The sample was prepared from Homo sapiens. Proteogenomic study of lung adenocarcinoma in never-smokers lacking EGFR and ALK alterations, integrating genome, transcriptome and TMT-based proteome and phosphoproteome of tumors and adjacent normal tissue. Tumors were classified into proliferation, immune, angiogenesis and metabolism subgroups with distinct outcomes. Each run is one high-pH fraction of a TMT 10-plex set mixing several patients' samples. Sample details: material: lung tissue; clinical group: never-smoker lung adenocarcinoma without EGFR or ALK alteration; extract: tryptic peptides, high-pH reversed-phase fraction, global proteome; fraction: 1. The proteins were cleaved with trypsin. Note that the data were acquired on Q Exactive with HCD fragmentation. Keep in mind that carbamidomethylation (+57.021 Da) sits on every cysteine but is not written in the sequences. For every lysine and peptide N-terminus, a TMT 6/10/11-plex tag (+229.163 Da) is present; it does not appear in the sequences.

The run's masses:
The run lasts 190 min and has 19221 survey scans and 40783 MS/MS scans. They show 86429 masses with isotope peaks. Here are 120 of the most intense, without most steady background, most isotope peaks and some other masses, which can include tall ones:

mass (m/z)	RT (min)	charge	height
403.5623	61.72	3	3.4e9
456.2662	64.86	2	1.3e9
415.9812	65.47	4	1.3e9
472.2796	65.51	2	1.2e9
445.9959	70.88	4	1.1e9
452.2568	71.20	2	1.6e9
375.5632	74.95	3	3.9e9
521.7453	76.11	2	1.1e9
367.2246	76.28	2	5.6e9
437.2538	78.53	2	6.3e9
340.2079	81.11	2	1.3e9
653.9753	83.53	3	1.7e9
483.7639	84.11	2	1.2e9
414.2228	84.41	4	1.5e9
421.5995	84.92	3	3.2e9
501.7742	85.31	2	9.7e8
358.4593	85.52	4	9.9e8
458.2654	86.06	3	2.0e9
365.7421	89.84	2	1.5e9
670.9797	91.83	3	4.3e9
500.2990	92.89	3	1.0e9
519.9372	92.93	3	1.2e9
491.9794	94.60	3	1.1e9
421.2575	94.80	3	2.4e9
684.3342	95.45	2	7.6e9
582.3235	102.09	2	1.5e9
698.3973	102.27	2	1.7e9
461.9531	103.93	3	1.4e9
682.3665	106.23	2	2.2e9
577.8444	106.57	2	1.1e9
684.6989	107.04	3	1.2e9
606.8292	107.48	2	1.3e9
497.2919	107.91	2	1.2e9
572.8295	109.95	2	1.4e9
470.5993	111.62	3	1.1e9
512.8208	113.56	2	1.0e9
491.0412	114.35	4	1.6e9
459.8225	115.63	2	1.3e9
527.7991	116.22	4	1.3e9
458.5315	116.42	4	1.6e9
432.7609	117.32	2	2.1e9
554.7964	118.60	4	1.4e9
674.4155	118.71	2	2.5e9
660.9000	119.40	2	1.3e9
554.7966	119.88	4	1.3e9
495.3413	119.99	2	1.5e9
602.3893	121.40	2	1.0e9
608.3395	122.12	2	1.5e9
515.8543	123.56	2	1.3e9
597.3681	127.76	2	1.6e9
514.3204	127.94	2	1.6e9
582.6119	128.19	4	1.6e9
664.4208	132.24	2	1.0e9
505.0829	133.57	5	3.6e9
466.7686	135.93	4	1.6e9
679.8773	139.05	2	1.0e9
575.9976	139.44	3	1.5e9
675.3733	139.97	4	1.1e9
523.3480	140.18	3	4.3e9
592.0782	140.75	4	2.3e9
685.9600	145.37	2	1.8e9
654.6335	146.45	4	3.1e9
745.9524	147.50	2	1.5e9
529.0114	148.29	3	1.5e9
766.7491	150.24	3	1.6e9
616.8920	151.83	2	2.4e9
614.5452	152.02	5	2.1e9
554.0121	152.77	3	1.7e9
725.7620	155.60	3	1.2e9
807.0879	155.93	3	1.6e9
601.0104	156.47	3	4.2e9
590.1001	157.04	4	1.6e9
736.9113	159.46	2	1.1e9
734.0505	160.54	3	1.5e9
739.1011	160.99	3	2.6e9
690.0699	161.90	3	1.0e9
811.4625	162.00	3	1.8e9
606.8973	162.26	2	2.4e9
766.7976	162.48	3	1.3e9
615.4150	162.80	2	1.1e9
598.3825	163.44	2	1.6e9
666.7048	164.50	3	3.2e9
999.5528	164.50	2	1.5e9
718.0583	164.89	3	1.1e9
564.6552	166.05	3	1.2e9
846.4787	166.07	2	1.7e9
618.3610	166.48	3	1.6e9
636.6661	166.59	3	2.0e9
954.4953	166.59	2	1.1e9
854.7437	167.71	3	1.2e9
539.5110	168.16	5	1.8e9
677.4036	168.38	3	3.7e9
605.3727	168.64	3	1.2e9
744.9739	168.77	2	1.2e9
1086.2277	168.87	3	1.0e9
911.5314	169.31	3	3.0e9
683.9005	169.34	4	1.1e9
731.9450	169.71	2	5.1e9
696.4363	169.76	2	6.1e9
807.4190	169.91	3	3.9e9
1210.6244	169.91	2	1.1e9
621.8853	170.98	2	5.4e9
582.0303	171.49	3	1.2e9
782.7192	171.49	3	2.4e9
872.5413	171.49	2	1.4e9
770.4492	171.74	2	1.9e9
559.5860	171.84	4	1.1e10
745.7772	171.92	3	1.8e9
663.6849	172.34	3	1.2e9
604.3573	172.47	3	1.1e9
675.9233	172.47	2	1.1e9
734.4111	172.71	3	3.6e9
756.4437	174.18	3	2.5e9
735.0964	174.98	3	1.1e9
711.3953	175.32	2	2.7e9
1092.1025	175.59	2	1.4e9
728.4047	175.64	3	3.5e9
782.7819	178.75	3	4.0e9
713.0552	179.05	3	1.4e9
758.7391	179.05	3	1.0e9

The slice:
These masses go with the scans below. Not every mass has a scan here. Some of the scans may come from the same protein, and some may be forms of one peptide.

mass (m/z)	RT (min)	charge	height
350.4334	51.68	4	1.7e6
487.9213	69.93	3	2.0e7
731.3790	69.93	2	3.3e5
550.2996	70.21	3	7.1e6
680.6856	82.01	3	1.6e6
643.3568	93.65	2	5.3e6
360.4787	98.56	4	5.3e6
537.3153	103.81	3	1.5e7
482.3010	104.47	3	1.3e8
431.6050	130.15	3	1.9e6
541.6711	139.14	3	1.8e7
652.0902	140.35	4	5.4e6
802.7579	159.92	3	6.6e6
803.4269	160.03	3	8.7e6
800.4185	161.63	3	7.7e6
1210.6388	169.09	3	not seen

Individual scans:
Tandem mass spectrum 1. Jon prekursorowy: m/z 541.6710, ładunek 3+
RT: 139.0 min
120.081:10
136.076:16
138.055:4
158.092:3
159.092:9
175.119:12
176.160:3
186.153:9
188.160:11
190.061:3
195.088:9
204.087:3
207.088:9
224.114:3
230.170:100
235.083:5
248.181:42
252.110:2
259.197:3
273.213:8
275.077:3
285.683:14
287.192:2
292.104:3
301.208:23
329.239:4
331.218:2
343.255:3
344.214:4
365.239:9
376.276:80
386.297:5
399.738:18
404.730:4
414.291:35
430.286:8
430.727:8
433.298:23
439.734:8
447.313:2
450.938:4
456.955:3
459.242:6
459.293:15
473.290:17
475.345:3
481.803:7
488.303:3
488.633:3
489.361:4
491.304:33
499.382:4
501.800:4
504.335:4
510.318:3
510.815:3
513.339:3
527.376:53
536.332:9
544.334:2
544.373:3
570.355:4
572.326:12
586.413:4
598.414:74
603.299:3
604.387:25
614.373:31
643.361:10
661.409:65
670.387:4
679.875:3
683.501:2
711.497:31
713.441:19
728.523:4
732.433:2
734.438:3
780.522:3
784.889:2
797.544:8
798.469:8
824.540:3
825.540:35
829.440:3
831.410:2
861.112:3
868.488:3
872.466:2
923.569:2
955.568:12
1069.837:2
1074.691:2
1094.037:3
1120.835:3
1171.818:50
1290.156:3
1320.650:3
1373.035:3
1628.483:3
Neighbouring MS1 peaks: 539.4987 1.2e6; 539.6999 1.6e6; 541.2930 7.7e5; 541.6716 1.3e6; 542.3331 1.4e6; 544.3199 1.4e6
Peaks accounted for: 195.09 is int HG, 224.11 is int NH-28, 230.17 is whole tag, 252.11 is int NH, 273.21 is a1, 301.21 is b1, 376.28 is y1, 386.30 is a2, 399.74 is y5^2+, 414.29 is b2, 473.29 is y2-18, 481.80 is b7^2+, 491.30 is y2, 499.38 is a3, 501.80 is b8-17^2+, 510.32 is b8^2+, 510.82 is b8^2+ 13C, 527.38 is b3, 598.41 is b4, 604.39 is y3, 661.41 is y4, 683.50 is a5, 711.50 is b5, 797.54 is a6, 798.47 is y5, 825.54 is b6
Best candidate: ALLALNHGLDK [confident, 99%]
From: Stromal interaction molecule 1 (STIM1, Q13586)
Likely interfering peptide: VLGDVIEVHGK (3+), giving 433.30 is y2, 570.36 is y3, 614.37 is b4, 713.44 is b5, 955.57 is b7

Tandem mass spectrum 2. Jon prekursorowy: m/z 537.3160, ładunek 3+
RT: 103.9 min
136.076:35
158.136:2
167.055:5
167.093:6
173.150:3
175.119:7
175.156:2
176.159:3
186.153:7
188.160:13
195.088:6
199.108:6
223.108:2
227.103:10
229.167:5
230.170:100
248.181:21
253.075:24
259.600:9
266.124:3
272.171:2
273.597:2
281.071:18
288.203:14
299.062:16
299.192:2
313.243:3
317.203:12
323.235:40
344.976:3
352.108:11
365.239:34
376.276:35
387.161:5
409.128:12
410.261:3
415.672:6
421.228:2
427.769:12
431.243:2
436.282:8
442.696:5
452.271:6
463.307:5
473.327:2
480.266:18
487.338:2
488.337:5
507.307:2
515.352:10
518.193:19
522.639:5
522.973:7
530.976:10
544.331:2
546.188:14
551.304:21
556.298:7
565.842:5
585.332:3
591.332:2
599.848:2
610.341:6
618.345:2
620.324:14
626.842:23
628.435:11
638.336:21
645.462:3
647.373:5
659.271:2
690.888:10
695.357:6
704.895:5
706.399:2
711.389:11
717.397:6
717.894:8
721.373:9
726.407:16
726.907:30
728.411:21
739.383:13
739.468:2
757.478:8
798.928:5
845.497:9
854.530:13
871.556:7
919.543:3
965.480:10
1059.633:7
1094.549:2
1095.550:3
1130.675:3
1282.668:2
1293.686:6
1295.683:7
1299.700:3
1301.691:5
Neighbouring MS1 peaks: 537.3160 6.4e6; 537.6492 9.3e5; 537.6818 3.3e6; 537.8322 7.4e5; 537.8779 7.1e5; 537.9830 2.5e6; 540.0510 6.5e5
Peaks accounted for: 136.08 is Imm-Y, 230.17 is whole tag, 317.20 is b1, 323.24 is y3^2+, 376.28 is y1, 427.77 is y5-17^2+, 436.28 is y5^2+, 452.27 is a2, 480.27 is b2, 515.35 is y2-17, 551.30 is b3, 565.84 is y8^2+, 610.34 is a4, 620.32 is b4-18, 628.44 is y3-17, 638.34 is b4, 645.46 is y3, 647.37 is y9^2+, 711.39 is a5, 721.37 is b5-18, 739.38 is b5, 757.48 is y4-17, 854.53 is y5-17, 871.56 is y5, 965.48 is b7, 1059.63 is y7, 1130.68 is y8
Best candidate: SYASTPELRK [confident, 99%]
From: Dedicator of cytokinesis protein 9 (DOCK9, Q9BZ29) (or a close relative)

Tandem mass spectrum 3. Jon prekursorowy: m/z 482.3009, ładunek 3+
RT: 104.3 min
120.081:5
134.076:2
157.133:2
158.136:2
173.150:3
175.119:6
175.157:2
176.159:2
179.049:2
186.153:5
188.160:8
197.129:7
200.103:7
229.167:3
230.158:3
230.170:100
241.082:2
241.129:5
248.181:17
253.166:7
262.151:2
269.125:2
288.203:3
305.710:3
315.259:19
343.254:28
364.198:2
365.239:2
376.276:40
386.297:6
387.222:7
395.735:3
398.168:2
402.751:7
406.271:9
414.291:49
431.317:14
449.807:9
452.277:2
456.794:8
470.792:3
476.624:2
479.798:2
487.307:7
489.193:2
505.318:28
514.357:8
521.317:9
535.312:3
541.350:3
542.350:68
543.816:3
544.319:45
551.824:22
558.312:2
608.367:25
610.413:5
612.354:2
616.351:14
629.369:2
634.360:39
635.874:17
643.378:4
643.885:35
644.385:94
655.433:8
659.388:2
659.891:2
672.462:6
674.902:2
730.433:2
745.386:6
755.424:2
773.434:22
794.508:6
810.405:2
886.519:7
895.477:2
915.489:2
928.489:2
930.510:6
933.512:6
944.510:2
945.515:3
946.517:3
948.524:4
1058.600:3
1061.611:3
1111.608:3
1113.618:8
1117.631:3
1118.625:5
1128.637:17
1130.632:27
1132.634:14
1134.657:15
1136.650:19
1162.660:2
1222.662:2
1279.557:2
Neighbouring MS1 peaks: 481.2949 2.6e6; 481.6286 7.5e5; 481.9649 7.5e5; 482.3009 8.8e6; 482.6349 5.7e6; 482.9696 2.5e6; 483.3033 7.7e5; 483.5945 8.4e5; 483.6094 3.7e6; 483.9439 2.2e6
Peaks accounted for: 230.17 is whole tag, 253.17 is y2^2+, 315.26 is a1, 343.25 is b1, 376.28 is y1, 386.30 is a2, 387.22 is y4-17^2+, 395.74 is y4^2+, 406.27 is b5^2+, 414.29 is b2, 452.28 is y5^2+, 470.79 is b6^2+, 476.62 is precursor-17^3+, 487.31 is y2-18, 505.32 is y2, 514.36 is a3, 535.31 is b7^2+, 542.35 is b3, 551.82 is y7^2+, 616.35 is y3-18, 634.36 is y3, 655.43 is b4, 773.43 is y4-17, 794.51 is b5-17, 886.52 is y5-17
Best candidate: LAQIREEK [confident, 99%]
From: Cytoplasmic dynein 1 intermediate chain 2 (DYNC1I2, Q13409) (or a close relative)

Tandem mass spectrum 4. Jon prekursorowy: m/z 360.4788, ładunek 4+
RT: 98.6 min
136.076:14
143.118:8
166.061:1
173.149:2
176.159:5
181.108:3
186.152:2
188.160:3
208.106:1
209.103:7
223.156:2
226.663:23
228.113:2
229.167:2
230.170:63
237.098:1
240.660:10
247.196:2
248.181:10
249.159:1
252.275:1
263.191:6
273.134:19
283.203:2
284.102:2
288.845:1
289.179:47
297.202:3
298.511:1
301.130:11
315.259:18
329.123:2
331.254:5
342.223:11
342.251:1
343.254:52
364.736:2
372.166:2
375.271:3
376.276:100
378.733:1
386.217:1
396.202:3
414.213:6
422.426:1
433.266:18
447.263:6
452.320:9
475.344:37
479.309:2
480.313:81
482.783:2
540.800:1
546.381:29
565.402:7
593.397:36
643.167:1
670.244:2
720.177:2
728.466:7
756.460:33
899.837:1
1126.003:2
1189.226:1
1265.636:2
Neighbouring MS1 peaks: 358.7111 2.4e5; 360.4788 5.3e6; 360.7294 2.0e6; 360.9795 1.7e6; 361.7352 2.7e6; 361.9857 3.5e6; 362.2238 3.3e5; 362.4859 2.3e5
Peaks accounted for: 136.08 is Imm-Y, 181.11 is int HA-28, 209.10 is int HA, 230.17 is whole tag, 240.66 is b2^2+, 273.13 is int YH-28, 297.20 is b3^2+, 298.51 is b5^3+, 301.13 is int YH, 315.26 is a1, 342.22 is y4^2+, 343.25 is b1, 372.17 is int YHA, 376.28 is y1, 378.73 is b4^2+, 414.21 is int HIY, 447.26 is b5^2+, 452.32 is a2, 475.34 is y2, 480.31 is b2, 482.78 is b6^2+, 546.38 is y3, 565.40 is a3, 593.40 is b3, 728.47 is a4, 756.46 is b4
Best candidate: LHIYHAVK [confident, 99%]
From: Glutamate--cysteine ligase catalytic subunit (GCLC, P48506)

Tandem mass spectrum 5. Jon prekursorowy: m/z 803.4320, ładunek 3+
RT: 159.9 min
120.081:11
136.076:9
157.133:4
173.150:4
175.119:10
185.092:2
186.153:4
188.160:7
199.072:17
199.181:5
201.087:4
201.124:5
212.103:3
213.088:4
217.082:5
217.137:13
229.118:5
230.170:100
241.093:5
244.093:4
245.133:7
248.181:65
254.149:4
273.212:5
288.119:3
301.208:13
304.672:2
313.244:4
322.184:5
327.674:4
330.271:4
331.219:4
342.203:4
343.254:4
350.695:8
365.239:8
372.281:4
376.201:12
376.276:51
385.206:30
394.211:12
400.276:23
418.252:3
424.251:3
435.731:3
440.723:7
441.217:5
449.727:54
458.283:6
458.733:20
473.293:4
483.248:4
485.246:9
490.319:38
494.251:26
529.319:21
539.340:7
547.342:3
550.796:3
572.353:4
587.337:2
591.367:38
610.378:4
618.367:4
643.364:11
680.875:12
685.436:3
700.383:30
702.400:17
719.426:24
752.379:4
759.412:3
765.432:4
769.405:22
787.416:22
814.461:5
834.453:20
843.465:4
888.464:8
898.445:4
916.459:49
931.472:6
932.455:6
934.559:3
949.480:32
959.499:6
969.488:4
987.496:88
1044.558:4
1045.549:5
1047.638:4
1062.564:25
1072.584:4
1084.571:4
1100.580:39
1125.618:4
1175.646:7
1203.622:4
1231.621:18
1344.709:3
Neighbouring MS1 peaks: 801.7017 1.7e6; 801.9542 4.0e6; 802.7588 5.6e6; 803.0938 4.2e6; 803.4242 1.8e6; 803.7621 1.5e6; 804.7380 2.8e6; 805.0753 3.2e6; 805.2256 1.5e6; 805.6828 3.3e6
Peaks accounted for: 199.07 is int SE-18, 201.09 is int EA, 201.12 is int VE-28, 217.08 is int SE, 217.14 is int LM-28, 229.12 is int VE, 230.17 is whole tag, 244.09 is int EN, 245.13 is int LM, 273.21 is a1, 288.12 is int SEA, 301.21 is b1, 342.20 is int ILD, 372.28 is a2, 376.28 is y1, 400.28 is b2, 473.29 is y2-17, 490.32 is y2, 529.32 is b3, 591.37 is y3, 643.36 is b4, 700.38 is b5, 702.40 is y4-17, 719.43 is y4, 769.41 is b6-18, 787.42 is b6, 834.45 is y5, 888.46 is a7, 898.45 is b7-18, 916.46 is b7, 931.47 is y6-18, 932.46 is y6-17, 949.48 is y6, 959.50 is a8, 969.49 is b8-18, 987.50 is b8, 1044.56 is y7-18, 1062.56 is y7, 1072.58 is a9, 1100.58 is b9, 1175.65 is y8, 1203.62 is a10, 1231.62 is b10, 1344.71 is b11
Best candidate: AVENGSEALMILDDQTNK picked at isotope +2 [probable, 90%]
From: Disabled homolog 2 (DAB2, P98082)

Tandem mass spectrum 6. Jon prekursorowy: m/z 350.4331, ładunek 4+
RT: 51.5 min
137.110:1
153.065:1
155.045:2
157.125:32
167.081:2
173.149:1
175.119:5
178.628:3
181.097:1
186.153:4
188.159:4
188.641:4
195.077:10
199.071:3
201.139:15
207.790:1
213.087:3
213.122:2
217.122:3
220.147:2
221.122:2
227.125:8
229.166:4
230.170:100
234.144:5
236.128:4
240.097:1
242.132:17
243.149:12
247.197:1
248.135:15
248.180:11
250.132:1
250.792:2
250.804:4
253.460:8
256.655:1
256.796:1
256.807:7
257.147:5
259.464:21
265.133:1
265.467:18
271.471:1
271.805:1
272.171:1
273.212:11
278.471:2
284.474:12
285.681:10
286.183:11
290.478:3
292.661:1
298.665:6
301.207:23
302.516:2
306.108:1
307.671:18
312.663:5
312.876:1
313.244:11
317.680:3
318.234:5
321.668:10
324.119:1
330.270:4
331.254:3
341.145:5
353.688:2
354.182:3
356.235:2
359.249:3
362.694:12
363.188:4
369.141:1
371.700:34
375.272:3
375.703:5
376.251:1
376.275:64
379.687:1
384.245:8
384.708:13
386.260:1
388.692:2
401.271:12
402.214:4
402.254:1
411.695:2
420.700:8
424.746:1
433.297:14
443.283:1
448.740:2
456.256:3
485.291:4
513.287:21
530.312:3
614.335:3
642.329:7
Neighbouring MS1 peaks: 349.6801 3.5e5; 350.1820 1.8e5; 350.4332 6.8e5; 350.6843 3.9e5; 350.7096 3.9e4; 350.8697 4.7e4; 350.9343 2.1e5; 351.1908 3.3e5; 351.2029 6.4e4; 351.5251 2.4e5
Peaks accounted for: nothing assigned
Best candidate: no reliable match

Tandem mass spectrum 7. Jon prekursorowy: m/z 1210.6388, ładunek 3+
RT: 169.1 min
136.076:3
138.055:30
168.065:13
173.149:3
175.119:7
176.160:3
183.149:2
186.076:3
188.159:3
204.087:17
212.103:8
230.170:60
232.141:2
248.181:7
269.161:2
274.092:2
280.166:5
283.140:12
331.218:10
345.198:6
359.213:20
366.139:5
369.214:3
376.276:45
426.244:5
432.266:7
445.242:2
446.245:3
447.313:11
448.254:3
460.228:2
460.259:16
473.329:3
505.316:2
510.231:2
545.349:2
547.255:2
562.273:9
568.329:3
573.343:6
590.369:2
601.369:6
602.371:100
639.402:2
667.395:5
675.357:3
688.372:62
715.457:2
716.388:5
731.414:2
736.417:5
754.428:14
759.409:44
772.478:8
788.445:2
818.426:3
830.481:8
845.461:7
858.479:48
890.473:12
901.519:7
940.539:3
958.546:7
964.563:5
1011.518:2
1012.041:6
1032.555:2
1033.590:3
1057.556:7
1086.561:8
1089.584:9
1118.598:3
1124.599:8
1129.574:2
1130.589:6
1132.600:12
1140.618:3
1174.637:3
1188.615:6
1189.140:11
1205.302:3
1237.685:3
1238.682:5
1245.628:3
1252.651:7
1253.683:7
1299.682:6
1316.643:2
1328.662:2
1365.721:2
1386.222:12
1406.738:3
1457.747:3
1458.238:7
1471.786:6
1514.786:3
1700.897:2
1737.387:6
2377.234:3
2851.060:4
Peaks accounted for: 136.08 is Imm-Y, 212.10 is int PN, 230.17 is whole tag, 283.14 is int PNA, 331.22 is a1, 359.21 is b1, 376.28 is y1, 432.27 is a2, 460.26 is b2, 505.32 is y2, 545.35 is a3, 573.34 is b3, 602.37 is y3, 688.37 is b4, 715.46 is y4, 731.41 is a5, 759.41 is b5, 772.48 is y5, 830.48 is a6, 858.48 is b6, 890.47 is b15^2+, 901.52 is y6, 1032.56 is y7, 1089.58 is y8, 1132.60 is b19^2+, 1140.62 is b9, 1188.62 is y19^2+, 1189.14 is b20^2+, 1252.65 is y9, 1253.68 is b10, 1365.72 is y10, 1386.22 is y23^2+, 1457.75 is b25^2+, 1458.24 is b25^2+ 13C
Best candidate: ETIDAVPNAIPGRTDIELEIYGMEGIPEK picked at isotope +1 [confident, 99%]
From: BUB3-interacting and GLEBS motif-containing protein ZNF207 (ZNF207, O43670)

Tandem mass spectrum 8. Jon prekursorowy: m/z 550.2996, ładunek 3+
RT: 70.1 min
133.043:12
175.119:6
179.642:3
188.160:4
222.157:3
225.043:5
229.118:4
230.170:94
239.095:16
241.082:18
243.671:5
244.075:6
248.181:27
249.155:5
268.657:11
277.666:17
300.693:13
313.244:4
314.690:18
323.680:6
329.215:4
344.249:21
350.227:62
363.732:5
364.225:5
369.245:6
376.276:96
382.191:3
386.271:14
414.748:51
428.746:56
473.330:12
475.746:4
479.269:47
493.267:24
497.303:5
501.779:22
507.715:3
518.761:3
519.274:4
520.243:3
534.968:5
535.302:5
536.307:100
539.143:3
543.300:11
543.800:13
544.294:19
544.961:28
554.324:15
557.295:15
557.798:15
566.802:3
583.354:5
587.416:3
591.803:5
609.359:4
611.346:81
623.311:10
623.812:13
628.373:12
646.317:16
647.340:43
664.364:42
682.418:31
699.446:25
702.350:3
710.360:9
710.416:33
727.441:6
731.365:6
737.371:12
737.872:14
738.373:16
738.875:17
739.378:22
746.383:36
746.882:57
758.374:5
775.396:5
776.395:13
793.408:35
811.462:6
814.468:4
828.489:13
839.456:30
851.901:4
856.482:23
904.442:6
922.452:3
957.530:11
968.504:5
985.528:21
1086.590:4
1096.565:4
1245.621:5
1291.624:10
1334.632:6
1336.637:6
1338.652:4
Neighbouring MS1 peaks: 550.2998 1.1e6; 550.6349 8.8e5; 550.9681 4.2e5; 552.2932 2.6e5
Peaks accounted for: 133.04 is Imm-C(cam), 229.12 is int VE, 230.17 is whole tag, 249.16 is b2-17^2+, 268.66 is y2^2+, 277.67 is b3-17^2+, 314.69 is b4^2+, 364.23 is b5^2+, 376.28 is y1, 386.27 is b1, 428.75 is b6^2+, 493.27 is b7^2+, 497.30 is b2-17, 536.31 is y2, 544.29 is precursor-18^3+, 554.32 is b3-17, 557.30 is b8^2+, 557.80 is b8^2+ 13C, 611.35 is b4-17, 623.31 is y9-18^2+, 623.81 is y9-18^2+ 13C, 628.37 is b4, 647.34 is y3-17, 664.36 is y3, 699.45 is a5, 710.42 is b5-17, 727.44 is b5, 775.40 is y4-18, 793.41 is y4, 828.49 is a6, 839.46 is b6-17, 856.48 is b6, 904.44 is y5-18, 922.45 is y5, 957.53 is a7, 968.50 is b7-17, 985.53 is b7, 1096.57 is b8-17, 1245.62 is y9-18
Best candidate: RQGGVEEQCK [confident, 99%]
From: Dedicator of cytokinesis protein 9 (DOCK9, Q9BZ29)

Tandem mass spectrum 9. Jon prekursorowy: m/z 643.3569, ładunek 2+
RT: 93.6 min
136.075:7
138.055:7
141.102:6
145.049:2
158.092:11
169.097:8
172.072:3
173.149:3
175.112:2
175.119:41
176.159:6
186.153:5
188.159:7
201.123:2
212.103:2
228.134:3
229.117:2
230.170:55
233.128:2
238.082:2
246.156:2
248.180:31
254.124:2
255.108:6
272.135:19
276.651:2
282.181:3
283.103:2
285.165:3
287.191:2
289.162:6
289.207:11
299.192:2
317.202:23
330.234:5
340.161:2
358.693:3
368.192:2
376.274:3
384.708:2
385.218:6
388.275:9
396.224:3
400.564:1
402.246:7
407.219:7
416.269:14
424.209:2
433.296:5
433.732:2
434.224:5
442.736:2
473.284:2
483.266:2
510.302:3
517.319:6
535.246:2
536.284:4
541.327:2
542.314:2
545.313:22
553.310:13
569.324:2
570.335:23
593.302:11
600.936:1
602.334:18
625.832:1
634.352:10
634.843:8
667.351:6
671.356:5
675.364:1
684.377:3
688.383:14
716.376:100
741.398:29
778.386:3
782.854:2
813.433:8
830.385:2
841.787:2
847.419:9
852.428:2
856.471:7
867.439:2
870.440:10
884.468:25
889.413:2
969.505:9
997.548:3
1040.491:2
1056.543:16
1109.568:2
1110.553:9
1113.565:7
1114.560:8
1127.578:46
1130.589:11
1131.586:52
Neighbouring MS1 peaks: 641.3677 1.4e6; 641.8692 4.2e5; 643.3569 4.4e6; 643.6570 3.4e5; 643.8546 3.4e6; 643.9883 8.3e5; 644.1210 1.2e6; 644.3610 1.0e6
Peaks accounted for: 141.10 is int PA-28, 158.09 is y1-17, 169.10 is int PA, 172.07 is int GN, 175.12 is y1, 201.12 is int VE-28, 212.10 is int NP, 228.13 is int LN, 229.12 is int VE, 230.17 is whole tag, 272.14 is y2-17, 282.18 is int PAL, 289.16 is y2, 289.21 is a1, 317.20 is b1, 340.16 is int GNPA, 385.22 is y3-17, 388.28 is a2, 396.22 is int NPAL, 402.25 is y3, 416.27 is b2, 473.28 is y4, 517.32 is a3, 545.31 is b3, 553.31 is y5-17, 570.34 is y5, 602.33 is b4, 634.35 is precursor-18^2+, 634.84 is precursor-17^2+, 667.35 is y6-17, 684.38 is y6, 688.38 is a5, 716.38 is b5, 741.40 is y7, 813.43 is b6, 852.43 is y8-18, 856.47 is a7, 867.44 is b7-17, 870.44 is y8, 884.47 is b7, 969.51 is y9, 997.55 is b8
Best candidate: SVEGNPALNR [confident, 99%]
From: Cytoplasmic dynein 1 intermediate chain 2 (DYNC1I2, Q13409)

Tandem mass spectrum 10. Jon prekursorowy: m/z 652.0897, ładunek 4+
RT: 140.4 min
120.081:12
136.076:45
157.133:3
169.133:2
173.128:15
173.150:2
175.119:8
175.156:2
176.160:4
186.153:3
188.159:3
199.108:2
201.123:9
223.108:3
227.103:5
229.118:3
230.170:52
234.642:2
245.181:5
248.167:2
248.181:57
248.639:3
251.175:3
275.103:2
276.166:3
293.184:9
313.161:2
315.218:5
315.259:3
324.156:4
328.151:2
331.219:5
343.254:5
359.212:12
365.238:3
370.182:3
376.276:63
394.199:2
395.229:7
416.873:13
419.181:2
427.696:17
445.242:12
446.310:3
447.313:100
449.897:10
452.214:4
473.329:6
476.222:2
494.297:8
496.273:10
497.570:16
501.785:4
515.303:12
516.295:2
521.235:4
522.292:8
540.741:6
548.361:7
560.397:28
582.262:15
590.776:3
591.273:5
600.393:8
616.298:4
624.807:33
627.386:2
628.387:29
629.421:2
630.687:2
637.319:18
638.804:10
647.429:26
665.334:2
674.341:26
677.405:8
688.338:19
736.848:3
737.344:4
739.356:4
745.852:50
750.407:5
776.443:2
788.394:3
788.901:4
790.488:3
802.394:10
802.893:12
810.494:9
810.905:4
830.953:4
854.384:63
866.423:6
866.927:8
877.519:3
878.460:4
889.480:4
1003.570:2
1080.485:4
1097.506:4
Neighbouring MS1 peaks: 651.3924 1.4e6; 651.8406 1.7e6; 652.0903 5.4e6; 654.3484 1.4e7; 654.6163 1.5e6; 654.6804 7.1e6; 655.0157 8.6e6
Peaks accounted for: 136.08 is Imm-Y, 230.17 is whole tag, 248.64 is b2^2+, 313.16 is b3^2+, 331.22 is a1, 359.21 is b1, 370.18 is b4^2+, 376.28 is y1, 419.18 is b5-17^2+, 427.70 is b5^2+, 447.31 is y2, 476.22 is b6^2+, 496.27 is b2, 540.74 is b7^2+, 560.40 is y3, 629.42 is y4-18, 647.43 is y4, 739.36 is b4, 810.49 is y5, 854.38 is b5, 1080.49 is b7
Best candidate: EHENDPEM[Oxidation]LVDLQYSLAK [probable, 90%]
From: Dedicator of cytokinesis protein 9 (DOCK9, Q9BZ29)

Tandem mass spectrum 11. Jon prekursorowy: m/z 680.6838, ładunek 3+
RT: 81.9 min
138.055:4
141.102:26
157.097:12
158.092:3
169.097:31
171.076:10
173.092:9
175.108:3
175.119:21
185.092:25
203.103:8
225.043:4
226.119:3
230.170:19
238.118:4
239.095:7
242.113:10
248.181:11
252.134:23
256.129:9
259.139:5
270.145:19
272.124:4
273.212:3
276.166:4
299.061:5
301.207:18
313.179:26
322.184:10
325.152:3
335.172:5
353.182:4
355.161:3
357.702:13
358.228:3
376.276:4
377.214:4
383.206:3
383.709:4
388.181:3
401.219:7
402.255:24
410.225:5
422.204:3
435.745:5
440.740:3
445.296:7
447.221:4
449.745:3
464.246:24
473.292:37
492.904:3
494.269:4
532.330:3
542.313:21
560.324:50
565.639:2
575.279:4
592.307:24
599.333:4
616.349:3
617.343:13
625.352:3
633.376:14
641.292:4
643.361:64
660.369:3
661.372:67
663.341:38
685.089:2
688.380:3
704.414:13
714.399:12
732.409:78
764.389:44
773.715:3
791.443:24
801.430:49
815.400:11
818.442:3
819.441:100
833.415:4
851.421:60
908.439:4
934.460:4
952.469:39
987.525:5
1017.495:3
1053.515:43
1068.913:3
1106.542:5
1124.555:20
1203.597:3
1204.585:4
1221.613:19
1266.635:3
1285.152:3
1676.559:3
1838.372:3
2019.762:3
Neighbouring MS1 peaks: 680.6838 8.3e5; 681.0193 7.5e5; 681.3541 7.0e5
Peaks accounted for: 141.10 is int PA-28, 157.10 is int SP-28, 158.09 is y1-17, 169.10 is int PA, 173.09 is int TA, 175.11 is int TT-28, 175.12 is y1, 185.09 is int SP, 203.10 is int TT, 230.17 is whole tag, 238.12 is int ASP-18, 252.13 is int PAT-18, 256.13 is int ASP, 259.14 is y2-17, 270.15 is int PAT, 273.21 is a1, 276.17 is y2, 301.21 is b1, 377.21 is y3, 388.18 is int STAQ, 402.26 is b2, 445.30 is a3, 447.22 is y4-17, 464.25 is y4, 473.29 is b3, 532.33 is a4, 542.31 is b4-18, 560.32 is b4, 575.28 is y5-17, 592.31 is y5, 633.38 is a5, 643.36 is b5-18, 661.37 is b5, 663.34 is y6, 704.41 is a6, 714.40 is b6-18, 732.41 is b6, 764.39 is y7, 791.44 is a7, 801.43 is b7-18, 819.44 is b7, 833.42 is y8-18, 851.42 is y8, 934.46 is y9-18, 952.47 is y9, 987.53 is b9, 1053.52 is y10, 1106.54 is y11-18, 1124.56 is y11, 1203.60 is y12-18, 1204.59 is y12-17, 1221.61 is y12
Best candidate: ATASTASPATTSTAQSTTR [confident, 99%]
From: Mucin-6 (MUC6, Q6W4X9)

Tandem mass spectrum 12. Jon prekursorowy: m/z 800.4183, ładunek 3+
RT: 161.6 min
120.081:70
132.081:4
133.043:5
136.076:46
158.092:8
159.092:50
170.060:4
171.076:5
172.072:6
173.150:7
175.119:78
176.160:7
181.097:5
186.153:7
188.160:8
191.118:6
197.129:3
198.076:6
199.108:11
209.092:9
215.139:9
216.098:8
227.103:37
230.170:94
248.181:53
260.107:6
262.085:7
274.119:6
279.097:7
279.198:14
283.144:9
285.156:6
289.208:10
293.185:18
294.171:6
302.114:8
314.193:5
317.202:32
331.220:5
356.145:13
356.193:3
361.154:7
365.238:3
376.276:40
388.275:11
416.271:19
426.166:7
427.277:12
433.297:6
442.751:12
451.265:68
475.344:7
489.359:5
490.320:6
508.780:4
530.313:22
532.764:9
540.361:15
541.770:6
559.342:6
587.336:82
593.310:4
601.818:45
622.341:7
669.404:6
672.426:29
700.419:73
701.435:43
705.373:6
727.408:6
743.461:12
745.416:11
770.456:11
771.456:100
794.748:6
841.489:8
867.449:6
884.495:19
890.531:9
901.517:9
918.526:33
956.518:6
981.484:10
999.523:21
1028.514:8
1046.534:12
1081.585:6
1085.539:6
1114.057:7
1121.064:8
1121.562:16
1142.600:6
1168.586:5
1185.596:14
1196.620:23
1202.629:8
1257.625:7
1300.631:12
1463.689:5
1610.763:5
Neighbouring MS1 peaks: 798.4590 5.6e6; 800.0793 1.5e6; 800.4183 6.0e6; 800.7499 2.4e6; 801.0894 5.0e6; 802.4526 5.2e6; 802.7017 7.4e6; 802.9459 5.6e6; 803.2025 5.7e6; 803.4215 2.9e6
Peaks accounted for: 120.08 is Imm-F, 136.08 is Imm-Y, 158.09 is y1-17, 159.09 is Imm-W, 172.07 is int NG, 175.12 is y1, 216.10 is int NT, 230.17 is whole tag, 274.12 is int DW-28, 279.10 is int YD, 279.20 is y4^2+, 285.16 is int NGL, 289.21 is a1, 302.11 is int DW, 314.19 is y2-17, 317.20 is b1, 331.22 is y2, 356.19 is int NGLA, 388.28 is a2, 416.27 is b2, 426.17 is int FYD, 427.28 is y3-17, 442.75 is y7-17^2+, 451.27 is y7^2+, 508.78 is y8^2+, 530.31 is b3, 540.36 is y4-17, 559.34 is a4, 587.34 is b4, 593.31 is y9-17^2+, 601.82 is y9^2+, 669.40 is y5-17, 672.43 is a5, 700.42 is b5, 743.46 is a6, 770.46 is y6-17, 771.46 is b6, 884.50 is y7-17, 890.53 is a7, 901.52 is y7, 918.53 is b7, 999.52 is y8-17, 1081.59 is b8, 1185.60 is y9-17, 1196.62 is b9, 1202.63 is y9, 1300.63 is y10-17, 1463.69 is y11-17, 1610.76 is y12-17
Best candidate: SVNGLAFYDWDNTELIRR picked at isotope +1 [confident, 99%]
From: Coatomer subunit beta' (COPB2, P35606)

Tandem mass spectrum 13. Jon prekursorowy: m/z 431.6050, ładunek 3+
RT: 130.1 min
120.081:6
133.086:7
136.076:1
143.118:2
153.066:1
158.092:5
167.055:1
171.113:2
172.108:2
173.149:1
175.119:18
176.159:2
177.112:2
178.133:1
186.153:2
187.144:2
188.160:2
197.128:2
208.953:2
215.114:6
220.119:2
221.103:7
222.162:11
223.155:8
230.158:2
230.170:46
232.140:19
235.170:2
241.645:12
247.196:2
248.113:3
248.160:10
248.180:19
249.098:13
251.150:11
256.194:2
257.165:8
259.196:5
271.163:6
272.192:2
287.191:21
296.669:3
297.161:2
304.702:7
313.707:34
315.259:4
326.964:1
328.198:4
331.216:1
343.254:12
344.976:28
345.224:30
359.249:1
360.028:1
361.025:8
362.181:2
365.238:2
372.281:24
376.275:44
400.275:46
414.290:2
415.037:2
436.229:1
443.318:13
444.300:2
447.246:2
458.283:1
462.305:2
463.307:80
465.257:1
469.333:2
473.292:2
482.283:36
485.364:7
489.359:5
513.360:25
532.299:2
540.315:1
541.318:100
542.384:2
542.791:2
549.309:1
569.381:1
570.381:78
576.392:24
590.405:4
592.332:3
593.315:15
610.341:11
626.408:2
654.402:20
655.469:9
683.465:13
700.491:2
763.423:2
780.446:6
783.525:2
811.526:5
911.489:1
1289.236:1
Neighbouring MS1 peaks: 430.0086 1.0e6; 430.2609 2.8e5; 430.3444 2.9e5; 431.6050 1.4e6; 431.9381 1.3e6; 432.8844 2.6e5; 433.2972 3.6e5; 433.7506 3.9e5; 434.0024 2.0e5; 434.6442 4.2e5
Peaks accounted for: 158.09 is y1-17, 175.12 is y1, 215.11 is y2-17, 230.17 is whole tag, 232.14 is y2, 241.65 is y4^2+, 259.20 is a1, 287.19 is b1, 297.16 is y5-17^2+, 328.20 is y3-17, 345.22 is y3, 372.28 is a2, 400.28 is b2, 436.23 is int GLQH, 465.26 is y4-17, 482.28 is y4, 485.36 is a3, 513.36 is b3, 542.38 is a4, 570.38 is b4, 593.32 is y5-17, 610.34 is y5, 655.47 is a5, 683.47 is b5, 763.42 is y7-17, 780.45 is y7, 783.53 is a6, 811.53 is b6
Best candidate: GLLGLQHLGR [confident, 99%]
From: 8-oxo-dGDP phosphatase NUDT18 (NUDT18, Q6ZVK8)

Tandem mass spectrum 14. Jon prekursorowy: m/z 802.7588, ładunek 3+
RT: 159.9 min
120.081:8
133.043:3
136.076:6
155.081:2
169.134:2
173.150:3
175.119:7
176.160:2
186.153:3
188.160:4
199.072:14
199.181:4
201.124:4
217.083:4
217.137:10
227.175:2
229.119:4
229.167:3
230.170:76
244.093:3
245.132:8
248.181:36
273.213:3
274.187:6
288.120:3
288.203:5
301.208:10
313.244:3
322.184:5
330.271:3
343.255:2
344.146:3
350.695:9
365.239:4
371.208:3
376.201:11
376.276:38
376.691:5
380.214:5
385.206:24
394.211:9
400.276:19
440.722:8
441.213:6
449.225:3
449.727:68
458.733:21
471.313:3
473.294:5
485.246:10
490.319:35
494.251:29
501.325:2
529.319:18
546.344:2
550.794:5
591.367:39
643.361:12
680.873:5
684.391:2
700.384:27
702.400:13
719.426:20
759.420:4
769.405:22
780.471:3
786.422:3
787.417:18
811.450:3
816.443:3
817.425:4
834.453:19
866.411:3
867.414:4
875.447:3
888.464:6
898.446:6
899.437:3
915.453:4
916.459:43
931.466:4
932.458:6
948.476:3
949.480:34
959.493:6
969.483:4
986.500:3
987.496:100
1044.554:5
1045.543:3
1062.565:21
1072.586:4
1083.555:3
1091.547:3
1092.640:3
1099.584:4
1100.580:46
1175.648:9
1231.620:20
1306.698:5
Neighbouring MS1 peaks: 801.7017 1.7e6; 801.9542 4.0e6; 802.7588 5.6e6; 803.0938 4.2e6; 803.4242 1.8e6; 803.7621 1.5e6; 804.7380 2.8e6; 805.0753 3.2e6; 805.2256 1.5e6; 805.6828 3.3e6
Peaks accounted for: 199.07 is int SE-18, 199.18 is int IL-28, 201.12 is int VE-28, 217.08 is int SE, 217.14 is int LM-28, 227.18 is int IL, 229.12 is int VE, 230.17 is whole tag, 244.09 is int EN, 245.13 is int LM, 273.21 is a1, 288.12 is int SEA, 301.21 is b1, 344.15 is int LDD, 376.28 is y1, 400.28 is b2, 473.29 is y2-17, 490.32 is y2, 501.33 is a3, 529.32 is b3, 591.37 is y3, 643.36 is b4, 700.38 is b5, 702.40 is y4-17, 719.43 is y4, 759.42 is a6, 769.41 is b6-18, 787.42 is b6, 816.44 is y5-18, 817.43 is y5-17, 834.45 is y5, 888.46 is a7, 898.45 is b7-18, 899.44 is b7-17, 916.46 is b7, 931.47 is y6-18, 932.46 is y6-17, 949.48 is y6, 969.48 is b8-18, 987.50 is b8, 1044.55 is y7-18, 1045.54 is y7-17, 1062.57 is y7, 1072.59 is a9, 1083.56 is b9-17, 1100.58 is b9, 1175.65 is y8, 1231.62 is b10, 1306.70 is y9
Best candidate: AVENGSEALMILDDQTNK [confident, 99%]
From: Disabled homolog 2 (DAB2, P98082)

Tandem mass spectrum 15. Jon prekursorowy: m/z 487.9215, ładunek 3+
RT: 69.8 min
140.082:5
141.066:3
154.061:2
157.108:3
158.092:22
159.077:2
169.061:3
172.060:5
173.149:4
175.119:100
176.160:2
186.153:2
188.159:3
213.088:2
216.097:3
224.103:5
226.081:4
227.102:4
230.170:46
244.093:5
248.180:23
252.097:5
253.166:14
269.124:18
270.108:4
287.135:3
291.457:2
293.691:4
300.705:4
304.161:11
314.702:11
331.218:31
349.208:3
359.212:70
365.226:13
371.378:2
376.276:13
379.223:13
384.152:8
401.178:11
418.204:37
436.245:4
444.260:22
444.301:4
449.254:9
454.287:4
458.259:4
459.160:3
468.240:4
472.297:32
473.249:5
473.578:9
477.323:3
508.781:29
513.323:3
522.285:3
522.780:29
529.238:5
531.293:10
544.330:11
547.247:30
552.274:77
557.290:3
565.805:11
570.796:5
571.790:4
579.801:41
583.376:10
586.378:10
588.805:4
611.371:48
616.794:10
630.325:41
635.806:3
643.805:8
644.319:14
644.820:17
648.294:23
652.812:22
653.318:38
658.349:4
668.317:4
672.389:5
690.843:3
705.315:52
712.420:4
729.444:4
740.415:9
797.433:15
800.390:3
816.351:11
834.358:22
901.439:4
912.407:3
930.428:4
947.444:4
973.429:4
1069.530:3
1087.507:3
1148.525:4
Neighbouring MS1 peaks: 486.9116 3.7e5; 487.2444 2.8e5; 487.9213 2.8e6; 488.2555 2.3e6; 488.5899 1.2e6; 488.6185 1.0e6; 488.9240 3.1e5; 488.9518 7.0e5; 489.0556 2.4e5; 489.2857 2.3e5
Peaks accounted for: 141.07 is int GT-18, 157.11 is y1-18, 158.09 is y1-17, 159.08 is int GT, 175.12 is y1, 216.10 is int EN-28, 226.08 is int EN-18, 230.17 is whole tag, 244.09 is int EN, 287.14 is y2-17, 304.16 is y2, 314.70 is b3^2+, 331.22 is a1, 359.21 is b1, 379.22 is b4^2+, 401.18 is y3-17, 418.20 is y3, 444.30 is a2, 449.25 is b6-18^2+, 454.29 is b2-18, 458.26 is b6^2+, 472.30 is b2, 522.78 is b7^2+, 529.24 is y4-18, 547.25 is y4, 552.27 is y9^2+, 570.80 is b8-18^2+, 579.80 is b8^2+, 611.37 is b3-17, 635.81 is b9-17^2+, 644.32 is b9^2+, 644.82 is b9^2+ 13C, 648.29 is y5, 705.32 is y6, 740.42 is b4-17, 797.43 is b5-17, 816.35 is y7-18, 834.36 is y7, 973.43 is y8-17
Best candidate: ELREGTENER [confident, 99%]
From: Stromal interaction molecule 1 (STIM1, Q13586)

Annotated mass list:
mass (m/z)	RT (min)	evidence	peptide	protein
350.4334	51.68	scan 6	no label	-
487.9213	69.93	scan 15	ELREGTENER	STIM1
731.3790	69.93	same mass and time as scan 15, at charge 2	ELREGTENER	STIM1
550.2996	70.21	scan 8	RQGGVEEQCK	DOCK9
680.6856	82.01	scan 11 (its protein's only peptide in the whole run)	ATASTASPATTSTAQSTTR	MUC6 (rests on one peptide)
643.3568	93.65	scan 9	SVEGNPALNR	DYNC1I2
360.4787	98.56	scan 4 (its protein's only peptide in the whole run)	LHIYHAVK	GCLC (rests on one peptide)
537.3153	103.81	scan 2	SYASTPELRK	DOCK9 (or a close relative)
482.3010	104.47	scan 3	LAQIREEK	DYNC1I2 (or a close relative)
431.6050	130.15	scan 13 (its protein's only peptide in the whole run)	GLLGLQHLGR	NUDT18 (rests on one peptide)
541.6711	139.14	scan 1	ALLALNHGLDK	STIM1
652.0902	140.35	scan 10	EHENDPEM[Oxidation]LVDLQYSLAK	DOCK9
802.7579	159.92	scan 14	AVENGSEALMILDDQTNK	DAB2
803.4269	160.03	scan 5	AVENGSEALMILDDQTNK picked at isotope +2	DAB2
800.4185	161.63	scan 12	SVNGLAFYDWDNTELIRR picked at isotope +1	COPB2
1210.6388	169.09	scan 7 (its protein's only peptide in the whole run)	ETIDAVPNAIPGRTDIELEIYGMEGIPEK picked at isotope +1	ZNF207 (rests on one peptide)

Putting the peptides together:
- Scans 1 and 15: 2 peptides of Stromal interaction molecule 1 (STIM1, Q13586). These scans cover residues 302-311 and 582-592 of its 685 residues.
- Scans 2, 8 and 10: 3 peptides of Dedicator of cytokinesis protein 9 (DOCK9, Q9BZ29). These scans cover residues 1588-1615 and 1908-1917 of its 2069 residues. 1 of the peptides could also come from a close relative.
- Scans 3 and 9: 2 peptides of Cytoplasmic dynein 1 intermediate chain 2 (DYNC1I2, Q13409). These scans cover residues 18-25 and 566-575 of its 638 residues. 1 of the peptides could also come from a close relative.